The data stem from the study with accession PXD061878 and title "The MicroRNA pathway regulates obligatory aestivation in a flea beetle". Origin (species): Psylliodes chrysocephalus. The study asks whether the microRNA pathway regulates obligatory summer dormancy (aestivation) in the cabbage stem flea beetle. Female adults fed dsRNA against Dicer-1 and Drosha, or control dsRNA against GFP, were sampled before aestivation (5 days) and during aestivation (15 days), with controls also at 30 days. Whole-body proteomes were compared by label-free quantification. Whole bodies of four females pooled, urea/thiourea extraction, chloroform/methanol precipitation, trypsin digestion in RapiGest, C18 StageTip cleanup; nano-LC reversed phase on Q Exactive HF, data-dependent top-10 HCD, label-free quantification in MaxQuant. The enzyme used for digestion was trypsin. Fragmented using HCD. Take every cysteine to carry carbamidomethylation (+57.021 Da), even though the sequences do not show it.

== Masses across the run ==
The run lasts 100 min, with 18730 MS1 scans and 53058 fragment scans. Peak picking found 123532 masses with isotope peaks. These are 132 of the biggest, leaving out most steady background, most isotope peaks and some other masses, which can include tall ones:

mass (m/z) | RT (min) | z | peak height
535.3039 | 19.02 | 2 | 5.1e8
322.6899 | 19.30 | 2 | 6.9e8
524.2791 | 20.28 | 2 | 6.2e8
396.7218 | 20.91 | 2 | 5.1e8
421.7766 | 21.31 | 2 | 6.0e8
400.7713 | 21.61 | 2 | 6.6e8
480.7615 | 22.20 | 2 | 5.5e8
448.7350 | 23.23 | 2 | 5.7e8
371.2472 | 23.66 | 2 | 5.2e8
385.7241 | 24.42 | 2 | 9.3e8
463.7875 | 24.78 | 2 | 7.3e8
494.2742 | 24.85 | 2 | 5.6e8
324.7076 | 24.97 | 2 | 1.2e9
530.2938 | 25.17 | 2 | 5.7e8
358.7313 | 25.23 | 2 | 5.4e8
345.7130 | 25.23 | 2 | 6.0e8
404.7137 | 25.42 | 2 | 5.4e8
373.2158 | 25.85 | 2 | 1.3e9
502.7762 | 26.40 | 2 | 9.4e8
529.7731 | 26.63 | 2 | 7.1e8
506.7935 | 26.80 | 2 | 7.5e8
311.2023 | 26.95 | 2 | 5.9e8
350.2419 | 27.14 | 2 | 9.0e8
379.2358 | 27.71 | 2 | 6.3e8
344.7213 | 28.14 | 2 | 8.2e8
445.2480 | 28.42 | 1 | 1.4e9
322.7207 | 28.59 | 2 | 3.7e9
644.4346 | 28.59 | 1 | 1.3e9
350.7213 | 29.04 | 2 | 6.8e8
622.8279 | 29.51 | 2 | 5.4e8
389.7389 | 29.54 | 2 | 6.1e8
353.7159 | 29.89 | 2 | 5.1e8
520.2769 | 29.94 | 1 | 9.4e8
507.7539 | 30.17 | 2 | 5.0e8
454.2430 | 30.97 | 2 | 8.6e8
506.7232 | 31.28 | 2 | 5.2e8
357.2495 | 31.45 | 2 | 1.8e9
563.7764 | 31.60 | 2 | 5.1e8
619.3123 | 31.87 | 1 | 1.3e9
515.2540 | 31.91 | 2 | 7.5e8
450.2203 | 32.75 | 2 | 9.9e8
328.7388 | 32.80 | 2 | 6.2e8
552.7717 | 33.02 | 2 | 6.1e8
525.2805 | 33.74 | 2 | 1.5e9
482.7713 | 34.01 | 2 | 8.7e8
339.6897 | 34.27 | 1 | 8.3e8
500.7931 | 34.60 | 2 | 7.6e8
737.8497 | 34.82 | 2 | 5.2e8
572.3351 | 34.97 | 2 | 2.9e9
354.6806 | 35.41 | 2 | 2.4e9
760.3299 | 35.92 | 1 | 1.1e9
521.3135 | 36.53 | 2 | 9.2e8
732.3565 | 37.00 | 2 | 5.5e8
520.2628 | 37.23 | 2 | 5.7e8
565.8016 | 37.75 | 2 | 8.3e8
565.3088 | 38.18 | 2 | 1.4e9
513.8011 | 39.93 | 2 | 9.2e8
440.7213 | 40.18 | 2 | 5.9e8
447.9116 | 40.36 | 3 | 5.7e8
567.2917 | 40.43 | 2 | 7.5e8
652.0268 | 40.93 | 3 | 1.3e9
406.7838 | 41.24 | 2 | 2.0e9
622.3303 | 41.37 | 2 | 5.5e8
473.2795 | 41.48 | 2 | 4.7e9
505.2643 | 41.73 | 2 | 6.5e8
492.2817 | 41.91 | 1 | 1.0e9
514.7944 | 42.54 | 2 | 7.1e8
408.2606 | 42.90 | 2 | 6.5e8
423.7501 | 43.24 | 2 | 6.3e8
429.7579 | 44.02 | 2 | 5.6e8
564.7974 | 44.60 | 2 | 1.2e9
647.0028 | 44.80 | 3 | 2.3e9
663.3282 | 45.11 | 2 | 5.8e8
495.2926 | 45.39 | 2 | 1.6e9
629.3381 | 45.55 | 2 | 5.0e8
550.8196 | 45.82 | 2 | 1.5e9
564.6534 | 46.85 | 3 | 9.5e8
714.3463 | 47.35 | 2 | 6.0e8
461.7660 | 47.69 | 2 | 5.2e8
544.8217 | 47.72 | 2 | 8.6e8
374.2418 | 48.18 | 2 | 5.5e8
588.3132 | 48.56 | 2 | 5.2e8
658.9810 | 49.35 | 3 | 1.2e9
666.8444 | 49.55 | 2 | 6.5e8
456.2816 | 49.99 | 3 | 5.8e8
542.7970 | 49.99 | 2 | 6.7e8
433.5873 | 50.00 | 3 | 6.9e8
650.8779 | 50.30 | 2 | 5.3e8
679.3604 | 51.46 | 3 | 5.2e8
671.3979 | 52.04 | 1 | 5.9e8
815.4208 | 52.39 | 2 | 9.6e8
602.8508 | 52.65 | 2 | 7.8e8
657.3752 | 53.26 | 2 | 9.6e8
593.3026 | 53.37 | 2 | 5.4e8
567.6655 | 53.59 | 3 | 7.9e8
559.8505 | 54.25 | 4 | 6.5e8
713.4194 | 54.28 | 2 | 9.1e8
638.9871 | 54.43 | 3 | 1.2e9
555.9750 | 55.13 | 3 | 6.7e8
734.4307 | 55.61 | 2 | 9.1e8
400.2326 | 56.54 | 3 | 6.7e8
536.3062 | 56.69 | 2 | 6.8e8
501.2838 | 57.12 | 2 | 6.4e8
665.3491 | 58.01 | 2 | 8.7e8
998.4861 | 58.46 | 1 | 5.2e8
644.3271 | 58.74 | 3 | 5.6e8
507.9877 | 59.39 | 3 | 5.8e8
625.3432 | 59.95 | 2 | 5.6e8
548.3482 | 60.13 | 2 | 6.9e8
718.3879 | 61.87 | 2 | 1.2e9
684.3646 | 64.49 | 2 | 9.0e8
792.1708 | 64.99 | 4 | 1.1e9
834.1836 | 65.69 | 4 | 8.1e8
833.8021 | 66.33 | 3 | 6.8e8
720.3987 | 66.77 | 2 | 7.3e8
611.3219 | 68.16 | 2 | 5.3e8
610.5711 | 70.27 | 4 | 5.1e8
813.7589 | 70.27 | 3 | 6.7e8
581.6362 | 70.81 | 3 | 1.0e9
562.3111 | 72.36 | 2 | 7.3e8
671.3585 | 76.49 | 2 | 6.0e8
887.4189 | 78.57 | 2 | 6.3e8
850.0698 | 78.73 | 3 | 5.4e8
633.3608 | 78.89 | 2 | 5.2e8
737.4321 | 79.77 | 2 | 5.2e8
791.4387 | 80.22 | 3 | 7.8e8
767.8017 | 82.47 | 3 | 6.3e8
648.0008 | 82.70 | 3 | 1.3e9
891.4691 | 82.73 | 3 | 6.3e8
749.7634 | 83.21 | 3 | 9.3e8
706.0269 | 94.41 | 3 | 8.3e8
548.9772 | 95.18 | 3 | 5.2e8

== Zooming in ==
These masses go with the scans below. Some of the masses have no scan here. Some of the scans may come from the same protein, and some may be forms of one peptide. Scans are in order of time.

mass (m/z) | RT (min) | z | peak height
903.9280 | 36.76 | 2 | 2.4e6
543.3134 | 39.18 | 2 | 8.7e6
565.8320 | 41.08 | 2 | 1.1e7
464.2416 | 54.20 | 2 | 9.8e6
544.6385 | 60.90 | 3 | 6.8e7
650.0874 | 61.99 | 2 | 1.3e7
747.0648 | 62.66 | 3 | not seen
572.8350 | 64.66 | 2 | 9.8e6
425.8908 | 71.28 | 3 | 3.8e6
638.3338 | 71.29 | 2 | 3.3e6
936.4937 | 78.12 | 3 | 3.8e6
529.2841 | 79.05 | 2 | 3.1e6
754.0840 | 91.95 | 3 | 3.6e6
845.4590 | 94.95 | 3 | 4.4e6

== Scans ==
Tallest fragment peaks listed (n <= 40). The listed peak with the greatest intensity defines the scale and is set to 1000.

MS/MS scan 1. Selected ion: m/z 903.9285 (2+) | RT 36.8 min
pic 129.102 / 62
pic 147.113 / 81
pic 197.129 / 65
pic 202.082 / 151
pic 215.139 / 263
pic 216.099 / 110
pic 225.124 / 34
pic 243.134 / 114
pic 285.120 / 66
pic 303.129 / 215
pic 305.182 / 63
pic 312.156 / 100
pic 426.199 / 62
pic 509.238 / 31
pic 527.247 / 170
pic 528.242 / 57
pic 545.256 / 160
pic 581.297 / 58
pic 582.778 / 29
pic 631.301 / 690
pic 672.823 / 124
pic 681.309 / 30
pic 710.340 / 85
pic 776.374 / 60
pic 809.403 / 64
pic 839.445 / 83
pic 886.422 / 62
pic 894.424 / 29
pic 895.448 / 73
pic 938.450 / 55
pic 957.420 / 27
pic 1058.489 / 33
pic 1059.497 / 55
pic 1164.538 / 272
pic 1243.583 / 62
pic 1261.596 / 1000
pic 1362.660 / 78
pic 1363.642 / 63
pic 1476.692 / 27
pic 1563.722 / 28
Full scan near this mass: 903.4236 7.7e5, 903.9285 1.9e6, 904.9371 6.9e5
Assigned peaks: 147.113 (y1 +K) | 305.182 (y3 +GT) | 581.297 (y5 +FE) | 710.340 (y6 +E) | 809.403 (y7 +V) | 938.450 (y8 +E) | 1164.538 (y10 +PE) | 582.778 (y10^2) | 1261.596 (y11 +P) | 631.301 (y11^2) | 1362.660 (y12 +T) | 1476.692 (y13 +N) | 1563.722 (y14 +S) | 243.134 (b2 +EI) | 545.256 (b5 +SNT) | 129.102 (y1-H2O) | 1243.583 (y11-H2O) | 672.823 (y12-H2O^2) | 225.124 (b2-H2O) | 312.156 (b3-H2O) | 426.199 (b4-H2O) | 527.247 (b5-H2O) | 215.139 (a2) | 894.424 (p-H2O^2) | 202.082 (internal-SN) | 216.099 (internal-NT) | 285.120 (internal-SNT-H2O) | 303.129 (internal-SNT) | 681.309 (internal-PPEEVE)
Best match: EISNTPPEEVEFEGTK with an M+1 precursor
Posterior probability: 99%

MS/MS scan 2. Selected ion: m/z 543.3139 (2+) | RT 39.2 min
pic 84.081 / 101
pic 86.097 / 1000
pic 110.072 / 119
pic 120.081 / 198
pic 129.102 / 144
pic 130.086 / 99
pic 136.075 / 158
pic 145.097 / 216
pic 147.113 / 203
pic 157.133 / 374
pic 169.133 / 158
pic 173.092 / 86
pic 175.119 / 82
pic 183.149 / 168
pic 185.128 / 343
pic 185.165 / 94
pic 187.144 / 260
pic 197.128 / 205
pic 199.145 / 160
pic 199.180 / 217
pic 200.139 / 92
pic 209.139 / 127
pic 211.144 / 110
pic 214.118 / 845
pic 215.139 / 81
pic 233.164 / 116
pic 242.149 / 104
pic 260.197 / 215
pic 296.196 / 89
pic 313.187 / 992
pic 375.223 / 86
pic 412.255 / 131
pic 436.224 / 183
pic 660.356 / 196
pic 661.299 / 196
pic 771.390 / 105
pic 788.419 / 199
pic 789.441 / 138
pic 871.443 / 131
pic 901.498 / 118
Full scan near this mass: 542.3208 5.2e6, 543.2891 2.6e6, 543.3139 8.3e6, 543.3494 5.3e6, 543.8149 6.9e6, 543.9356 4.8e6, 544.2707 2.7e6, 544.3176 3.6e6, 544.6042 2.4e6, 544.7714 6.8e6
Assigned peaks: 147.113 (y1 +K) | 260.197 (y2 +I) | 375.223 (y3 +D) | 660.356 (y6 +DAV) | 788.419 (y7 +Q) | 901.498 (y8 +I) | 185.128 (b2 +AL) | 129.102 (y1-H2O) | 130.086 (y1-NH3) | 771.390 (y7-NH3) | 157.133 (a2) | 84.081 (Imm-K-NH3) | 86.097 (Imm-L/I)
Best match: ALIQDAVDIK
Posterior probability: 99%

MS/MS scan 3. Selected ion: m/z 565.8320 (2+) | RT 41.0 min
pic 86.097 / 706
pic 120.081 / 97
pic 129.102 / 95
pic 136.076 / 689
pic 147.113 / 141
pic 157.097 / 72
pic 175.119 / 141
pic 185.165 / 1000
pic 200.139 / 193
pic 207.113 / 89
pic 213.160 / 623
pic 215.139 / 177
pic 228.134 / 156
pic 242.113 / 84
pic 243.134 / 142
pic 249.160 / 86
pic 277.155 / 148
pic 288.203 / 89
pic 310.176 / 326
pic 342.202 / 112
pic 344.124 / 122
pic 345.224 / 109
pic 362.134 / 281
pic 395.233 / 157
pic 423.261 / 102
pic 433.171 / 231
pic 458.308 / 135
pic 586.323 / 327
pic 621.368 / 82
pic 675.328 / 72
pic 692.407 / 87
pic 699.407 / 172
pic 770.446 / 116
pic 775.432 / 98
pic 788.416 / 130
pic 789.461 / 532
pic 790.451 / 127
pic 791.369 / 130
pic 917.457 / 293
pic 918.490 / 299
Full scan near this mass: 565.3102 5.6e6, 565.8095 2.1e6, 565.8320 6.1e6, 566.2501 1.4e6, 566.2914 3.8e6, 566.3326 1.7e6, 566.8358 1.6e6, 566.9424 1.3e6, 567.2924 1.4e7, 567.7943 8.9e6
Assigned peaks: nothing assigned
Best match: no reliable match

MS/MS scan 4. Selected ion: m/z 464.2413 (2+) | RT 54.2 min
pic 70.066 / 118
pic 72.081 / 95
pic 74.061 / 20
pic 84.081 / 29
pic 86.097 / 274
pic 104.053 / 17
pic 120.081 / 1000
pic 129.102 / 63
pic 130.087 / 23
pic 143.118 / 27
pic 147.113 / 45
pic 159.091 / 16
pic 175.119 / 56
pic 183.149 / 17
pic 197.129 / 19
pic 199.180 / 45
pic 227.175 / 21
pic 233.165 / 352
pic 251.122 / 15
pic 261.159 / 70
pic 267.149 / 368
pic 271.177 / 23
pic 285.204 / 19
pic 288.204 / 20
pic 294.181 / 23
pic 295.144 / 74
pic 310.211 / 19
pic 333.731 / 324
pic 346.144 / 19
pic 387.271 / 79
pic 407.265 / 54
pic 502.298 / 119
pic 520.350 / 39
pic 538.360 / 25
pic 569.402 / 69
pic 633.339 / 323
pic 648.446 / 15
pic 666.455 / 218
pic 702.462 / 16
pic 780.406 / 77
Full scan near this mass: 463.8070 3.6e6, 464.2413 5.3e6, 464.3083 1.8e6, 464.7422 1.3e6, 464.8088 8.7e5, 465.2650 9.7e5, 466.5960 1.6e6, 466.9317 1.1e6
Assigned peaks: 175.119 (y1 +R) | 288.204 (y2 +I) | 387.271 (y3 +V) | 502.298 (y4 +D) | 633.339 (y5 +M) | 780.406 (y6 +F) | 295.144 (b2 +FF) | 271.177 (y2-NH3) | 267.149 (a2) | 346.144 (internal-MDV) | 72.081 (Imm-V) | 86.097 (Imm-L/I) | 104.053 (Imm-M) | 120.081 (Imm-F)
Best match: FFMDVIR
Posterior probability: 99%

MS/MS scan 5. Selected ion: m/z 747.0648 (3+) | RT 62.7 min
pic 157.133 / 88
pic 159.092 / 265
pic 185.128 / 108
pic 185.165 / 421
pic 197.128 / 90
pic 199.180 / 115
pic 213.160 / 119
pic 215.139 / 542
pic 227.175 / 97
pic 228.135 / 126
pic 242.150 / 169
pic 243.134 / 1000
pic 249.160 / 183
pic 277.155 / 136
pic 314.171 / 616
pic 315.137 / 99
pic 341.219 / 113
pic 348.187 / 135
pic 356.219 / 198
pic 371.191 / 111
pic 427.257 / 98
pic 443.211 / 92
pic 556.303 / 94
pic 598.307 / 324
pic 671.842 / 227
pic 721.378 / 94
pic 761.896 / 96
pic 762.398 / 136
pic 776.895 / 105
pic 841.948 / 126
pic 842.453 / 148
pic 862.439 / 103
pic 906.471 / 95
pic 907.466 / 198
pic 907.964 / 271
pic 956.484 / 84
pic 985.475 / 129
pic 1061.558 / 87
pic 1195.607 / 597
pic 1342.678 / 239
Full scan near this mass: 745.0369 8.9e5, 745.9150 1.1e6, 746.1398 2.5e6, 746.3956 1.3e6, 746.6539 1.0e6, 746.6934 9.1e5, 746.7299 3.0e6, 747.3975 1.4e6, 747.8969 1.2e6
Assigned peaks: 348.187 (y3 +SNK) | 985.475 (y9) | 1195.607 (y11 +PL) | 598.307 (y11^2) | 1342.678 (y12 +F) | 671.842 (y12^2) | 721.378 (y13^2 +V) | 841.948 (y15^2 +LQ) | 906.471 (y16^2 +E) | 243.134 (b2 +IE) | 314.171 (b3 +A) | 427.257 (b4 +L) | 556.303 (b5 +E) | 776.895 (y14-NH3^2) | 215.139 (a2) | 157.133 (internal-AL-CO) | 185.128 (internal-AL) | 228.135 (internal-QV) | 242.150 (internal-LQ) | 341.219 (internal-LQV) | 356.219 (internal-LEL) | 371.191 (internal-ELQ) | 443.211 (internal-EALE) | 842.453 (y15^2 M+1)
Best match: IEALELQVFPLGDHSQISNK with an M+1 precursor
Posterior probability: 90%

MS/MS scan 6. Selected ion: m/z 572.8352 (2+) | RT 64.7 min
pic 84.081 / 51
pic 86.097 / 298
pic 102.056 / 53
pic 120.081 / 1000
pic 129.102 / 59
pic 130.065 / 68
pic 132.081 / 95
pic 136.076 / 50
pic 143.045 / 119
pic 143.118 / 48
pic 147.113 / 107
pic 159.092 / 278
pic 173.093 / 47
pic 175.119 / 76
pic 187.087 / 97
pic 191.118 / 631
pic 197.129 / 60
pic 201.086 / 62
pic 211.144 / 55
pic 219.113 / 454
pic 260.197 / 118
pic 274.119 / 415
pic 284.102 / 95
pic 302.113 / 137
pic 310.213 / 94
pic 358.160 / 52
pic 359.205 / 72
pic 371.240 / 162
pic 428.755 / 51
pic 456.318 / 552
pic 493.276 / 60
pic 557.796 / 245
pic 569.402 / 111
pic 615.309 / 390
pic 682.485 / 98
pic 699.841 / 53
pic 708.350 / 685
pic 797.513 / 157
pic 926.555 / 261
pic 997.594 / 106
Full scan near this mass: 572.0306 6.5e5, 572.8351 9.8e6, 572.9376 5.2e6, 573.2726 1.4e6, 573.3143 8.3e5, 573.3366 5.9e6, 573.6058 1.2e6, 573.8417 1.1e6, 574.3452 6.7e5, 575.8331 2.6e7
Assigned peaks: 147.113 (y1 +K) | 260.197 (y2 +L) | 456.318 (y4 +PV) | 569.402 (y5 +L) | 682.485 (y6 +L) | 797.513 (y7 +D) | 926.555 (y8 +E) | 997.594 (y9 +A) | 219.113 (b2 +FA) | 129.102 (y1-H2O) | 191.118 (a2) | 173.093 (internal-AE-CO) | 197.129 (internal-PV) | 201.086 (internal-AE) | 211.144 (internal-LP) | 310.213 (internal-LPV) | 358.160 (internal-EDL) | 84.081 (Imm-K-NH3) | 86.097 (Imm-L/I) | 102.056 (Imm-E) | 120.081 (Imm-F)
Best match: FAEDLLPVLK
Posterior probability: 99%

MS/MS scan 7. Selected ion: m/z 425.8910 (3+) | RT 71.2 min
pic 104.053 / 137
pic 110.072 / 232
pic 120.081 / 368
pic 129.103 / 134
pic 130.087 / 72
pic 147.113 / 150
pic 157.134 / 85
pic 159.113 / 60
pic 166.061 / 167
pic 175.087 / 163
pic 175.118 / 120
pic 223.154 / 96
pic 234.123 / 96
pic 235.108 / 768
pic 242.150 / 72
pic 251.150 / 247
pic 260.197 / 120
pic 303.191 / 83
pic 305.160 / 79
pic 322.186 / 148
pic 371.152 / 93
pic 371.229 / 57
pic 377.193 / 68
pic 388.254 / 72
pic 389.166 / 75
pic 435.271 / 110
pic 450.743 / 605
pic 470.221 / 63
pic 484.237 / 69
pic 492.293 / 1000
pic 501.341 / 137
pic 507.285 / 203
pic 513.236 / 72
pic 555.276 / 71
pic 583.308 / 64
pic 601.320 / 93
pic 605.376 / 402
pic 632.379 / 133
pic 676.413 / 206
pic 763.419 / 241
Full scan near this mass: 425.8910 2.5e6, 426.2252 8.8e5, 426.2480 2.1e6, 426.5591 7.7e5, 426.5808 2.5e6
Assigned peaks: 147.113 (y1 +K) | 260.197 (y2 +L) | 388.254 (y3 +Q) | 501.341 (y4 +L) | 632.379 (y5 +M) | 763.419 (y6 +M) | 450.743 (y7^2 +H) | 507.285 (y8^2 +I) | 129.103 (y1-H2O) | 130.087 (y1-NH3) | 371.229 (y3-NH3) | 235.108 (a2) | 223.154 (internal-IH-CO) | 242.150 (internal-LQ) | 251.150 (internal-IH) | 104.053 (Imm-M) | 110.072 (Imm-H) | 120.081 (Imm-F)
Best match: DFIHMMLQLK
Posterior probability: 99%

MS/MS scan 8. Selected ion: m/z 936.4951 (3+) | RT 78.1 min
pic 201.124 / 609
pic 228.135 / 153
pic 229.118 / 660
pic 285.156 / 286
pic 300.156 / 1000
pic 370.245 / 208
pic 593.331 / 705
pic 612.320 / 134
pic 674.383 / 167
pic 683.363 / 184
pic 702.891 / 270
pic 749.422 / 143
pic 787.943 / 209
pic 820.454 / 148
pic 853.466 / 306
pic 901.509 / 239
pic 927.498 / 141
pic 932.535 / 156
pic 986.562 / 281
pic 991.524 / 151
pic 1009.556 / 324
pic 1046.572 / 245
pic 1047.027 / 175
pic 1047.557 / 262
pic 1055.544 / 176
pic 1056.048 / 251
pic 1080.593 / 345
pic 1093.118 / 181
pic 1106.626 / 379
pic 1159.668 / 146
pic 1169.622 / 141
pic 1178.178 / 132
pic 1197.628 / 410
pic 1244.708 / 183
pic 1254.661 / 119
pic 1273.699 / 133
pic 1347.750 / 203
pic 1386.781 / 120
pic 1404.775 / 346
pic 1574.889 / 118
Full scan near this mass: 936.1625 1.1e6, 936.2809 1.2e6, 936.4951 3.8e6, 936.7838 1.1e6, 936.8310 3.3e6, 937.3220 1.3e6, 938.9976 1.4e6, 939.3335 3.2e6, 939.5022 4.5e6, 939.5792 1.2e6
Assigned peaks: 593.331 (y5) | 749.422 (y7 +GV) | 1106.626 (y10 +PFL) | 991.524 (y17^2) | 1055.544 (y18^2 +Q) | 1197.628 (y21^2 +GNI) | 229.118 (b2 +DI) | 300.156 (b3 +A) | 674.383 (y6-H2O) | 1047.027 (y18-NH3^2) | 201.124 (a2) | 228.135 (internal-NI) | 285.156 (internal-IGN) | 1056.048 (y18^2 M+1)
Best match: DIAIGNIQEVDFQEKPFLGVPFTTK with an M+1 precursor
Posterior probability: 90%

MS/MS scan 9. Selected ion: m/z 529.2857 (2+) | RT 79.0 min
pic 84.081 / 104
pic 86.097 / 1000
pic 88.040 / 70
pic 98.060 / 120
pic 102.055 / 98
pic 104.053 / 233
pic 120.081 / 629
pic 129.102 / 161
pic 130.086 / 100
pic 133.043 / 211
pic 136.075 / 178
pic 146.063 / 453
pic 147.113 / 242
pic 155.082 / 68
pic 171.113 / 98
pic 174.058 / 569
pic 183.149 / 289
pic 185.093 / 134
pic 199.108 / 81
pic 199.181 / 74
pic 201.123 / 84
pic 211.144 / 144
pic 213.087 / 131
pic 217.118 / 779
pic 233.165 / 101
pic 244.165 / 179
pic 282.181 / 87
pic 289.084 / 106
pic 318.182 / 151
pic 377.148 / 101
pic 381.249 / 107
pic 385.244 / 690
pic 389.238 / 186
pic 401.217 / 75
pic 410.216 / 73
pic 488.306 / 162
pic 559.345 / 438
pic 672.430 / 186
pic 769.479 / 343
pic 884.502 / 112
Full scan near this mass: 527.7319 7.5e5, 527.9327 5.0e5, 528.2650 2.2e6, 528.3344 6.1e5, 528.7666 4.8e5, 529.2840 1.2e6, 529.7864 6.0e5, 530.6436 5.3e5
Assigned peaks: 147.113 (y1 +K) | 389.238 (y3 +LE) | 488.306 (y4 +V) | 559.345 (y5 +A) | 672.430 (y6 +I) | 769.479 (y7 +P) | 385.244 (y7^2) | 884.502 (y8 +D) | 174.058 (b1 +(ac)-M) | 289.084 (b2 +D) | 129.102 (y1-H2O) | 130.086 (y1-NH3) | 146.063 (a1) | 171.113 (internal-AV) | 183.149 (internal-PI-CO) | 185.093 (internal-DP-CO) | 211.144 (internal-PI) | 213.087 (internal-DP) | 282.181 (internal-PIA) | 381.249 (internal-PIAV) | 84.081 (Imm-K-NH3) | 86.097 (Imm-L/I) | 88.040 (Imm-D) | 102.055 (Imm-E) | 104.053 (Imm-M)
Best match: (ac)-MDPIAVLEK
Posterior probability: 99%

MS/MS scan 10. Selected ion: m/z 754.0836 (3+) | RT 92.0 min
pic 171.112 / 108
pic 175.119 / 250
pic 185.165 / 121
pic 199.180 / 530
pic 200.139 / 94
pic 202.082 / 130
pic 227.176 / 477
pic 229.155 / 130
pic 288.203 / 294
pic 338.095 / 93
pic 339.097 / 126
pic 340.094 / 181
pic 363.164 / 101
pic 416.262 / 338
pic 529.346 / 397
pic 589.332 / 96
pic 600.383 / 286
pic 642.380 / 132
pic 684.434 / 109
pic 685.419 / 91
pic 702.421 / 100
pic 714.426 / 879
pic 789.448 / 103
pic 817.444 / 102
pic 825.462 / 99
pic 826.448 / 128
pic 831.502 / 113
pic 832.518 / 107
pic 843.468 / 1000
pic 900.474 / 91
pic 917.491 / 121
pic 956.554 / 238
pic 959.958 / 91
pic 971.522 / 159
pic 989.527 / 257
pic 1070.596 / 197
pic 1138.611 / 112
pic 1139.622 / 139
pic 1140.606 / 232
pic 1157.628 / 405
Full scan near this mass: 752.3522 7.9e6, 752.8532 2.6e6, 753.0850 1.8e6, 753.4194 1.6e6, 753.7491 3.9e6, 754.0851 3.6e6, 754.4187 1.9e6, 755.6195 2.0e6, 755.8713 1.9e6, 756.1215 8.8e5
Assigned peaks: 175.119 (y1 +R) | 288.203 (y2 +L) | 416.262 (y3 +Q) | 529.346 (y4 +L) | 600.383 (y5 +A) | 714.426 (y6 +N) | 843.468 (y7 +E) | 956.554 (y8 +L) | 1070.596 (y9 +N) | 1157.628 (y10 +S) | 227.176 (b2 +LL) | 589.332 (b5 +FSQ) | 702.421 (b6 +L) | 817.444 (b7 +D) | 989.527 (b9 +TA) | 825.462 (y7-H2O) | 826.448 (y7-NH3) | 1139.622 (y10-H2O) | 1140.606 (y10-NH3) | 971.522 (b9-H2O) | 199.180 (a2) | 789.448 (a7) | 202.082 (internal-SN) | 363.164 (internal-FSQ)
Best match: LLFSQLDTAISNLENALQLR with an M+1 precursor
Posterior probability: 99%

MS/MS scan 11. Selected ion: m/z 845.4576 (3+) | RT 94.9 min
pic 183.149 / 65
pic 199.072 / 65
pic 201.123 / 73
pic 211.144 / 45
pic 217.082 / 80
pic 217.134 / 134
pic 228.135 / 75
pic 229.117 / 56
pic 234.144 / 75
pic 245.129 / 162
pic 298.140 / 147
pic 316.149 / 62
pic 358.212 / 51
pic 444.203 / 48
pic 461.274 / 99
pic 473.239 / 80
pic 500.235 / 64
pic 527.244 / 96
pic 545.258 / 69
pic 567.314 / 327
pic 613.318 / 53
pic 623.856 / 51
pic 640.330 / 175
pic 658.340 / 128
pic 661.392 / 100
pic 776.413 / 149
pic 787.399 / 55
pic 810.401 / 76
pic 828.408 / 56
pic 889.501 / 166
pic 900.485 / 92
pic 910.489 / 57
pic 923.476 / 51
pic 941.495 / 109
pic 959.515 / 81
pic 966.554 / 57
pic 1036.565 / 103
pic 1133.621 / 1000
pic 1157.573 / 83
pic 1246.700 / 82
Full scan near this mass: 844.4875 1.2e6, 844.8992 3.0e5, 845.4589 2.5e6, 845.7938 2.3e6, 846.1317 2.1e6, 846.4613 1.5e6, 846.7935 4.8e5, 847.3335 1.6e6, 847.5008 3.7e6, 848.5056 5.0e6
Assigned peaks: 234.144 (y2 +SK) | 461.274 (y4 +NI) | 661.392 (y6 +SI) | 776.413 (y7 +D) | 889.501 (y8 +I) | 1036.565 (y9 +F) | 1133.621 (y10 +P) | 567.314 (y10^2) | 1246.700 (y11 +L) | 623.856 (y11^2) | 217.082 (b2 +DT) | 316.149 (b3 +V) | 444.203 (b4 +Q) | 545.258 (b5 +T) | 658.340 (b6 +I) | 959.515 (b9 +STL) | 199.072 (b2-H2O) | 298.140 (b3-H2O) | 527.244 (b5-H2O) | 640.330 (b6-H2O) | 828.408 (b8-H2O) | 941.495 (b9-H2O) | 1157.573 (b11-H2O) | 183.149 (internal-LP-CO) | 201.123 (internal-TV) | 211.144 (internal-LP) | 217.134 (internal-PF-CO) | 228.135 (internal-VQ) | 229.117 (internal-ID) | 245.129 (internal-PF) | 358.212 (internal-LPF) | 473.239 (internal-PFID)
Best match: DTVQTISTLESLLPFIDSINISK
Posterior probability: 99%

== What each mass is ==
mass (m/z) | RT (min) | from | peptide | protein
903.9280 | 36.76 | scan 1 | EISNTPPEEVEFEGTK with an M+1 precursor | Amidase domain-containing protein (A0A9P0CU73)
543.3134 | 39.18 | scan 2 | ALIQDAVDIK | Cytochrome P450 (A0A9P0D363)
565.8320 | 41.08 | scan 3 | unknown | -
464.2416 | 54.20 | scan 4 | FFMDVIR | Cytochrome P450 (A0A9P0D363)
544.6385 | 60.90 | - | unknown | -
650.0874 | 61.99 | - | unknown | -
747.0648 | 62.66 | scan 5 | IEALELQVFPLGDHSQISNK with an M+1 precursor | Dynactin subunit 3 (A0A9P0GBA9)
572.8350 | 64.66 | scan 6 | FAEDLLPVLK | Amidase domain-containing protein (A0A9P0CU73)
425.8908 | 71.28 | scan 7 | DFIHMMLQLK | Cytochrome P450 (A0A9P0D363)
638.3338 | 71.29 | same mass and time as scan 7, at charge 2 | DFIHMMLQLK | Cytochrome P450 (A0A9P0D363)
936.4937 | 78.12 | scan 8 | DIAIGNIQEVDFQEKPFLGVPFTTK with an M+1 precursor | Amidase domain-containing protein (A0A9P0CU73)
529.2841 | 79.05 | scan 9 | (ac)-MDPIAVLEK | Dynactin subunit 3 (A0A9P0GBA9)
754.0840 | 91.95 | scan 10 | LLFSQLDTAISNLENALQLR with an M+1 precursor | Dynactin subunit 3 (A0A9P0GBA9)
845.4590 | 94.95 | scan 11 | DTVQTISTLESLLPFIDSINISK | Dynactin subunit 3 (A0A9P0GBA9)

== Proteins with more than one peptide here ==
- Scans 1, 6 and 8: 3 peptides of Amidase domain-containing protein (PSYICH_LOCUS7365, A0A9P0CU73). These scans cover residues 125-149, 285-294 and 386-401 of its 572 residues.
- Scans 2, 4 and 7: 3 peptides of Cytochrome P450 (PSYICH_LOCUS11679, A0A9P0D363). These scans cover residues 167-176, 250-256 and 271-280 of its 515 residues.
- Scans 5, 9, 10 and 11: 4 peptides of Dynactin subunit 3 (PSYICH_LOCUS9929, A0A9P0GBA9). These scans cover residues 1-9, 11-30, 96-118 and 163-182 of its 187 residues.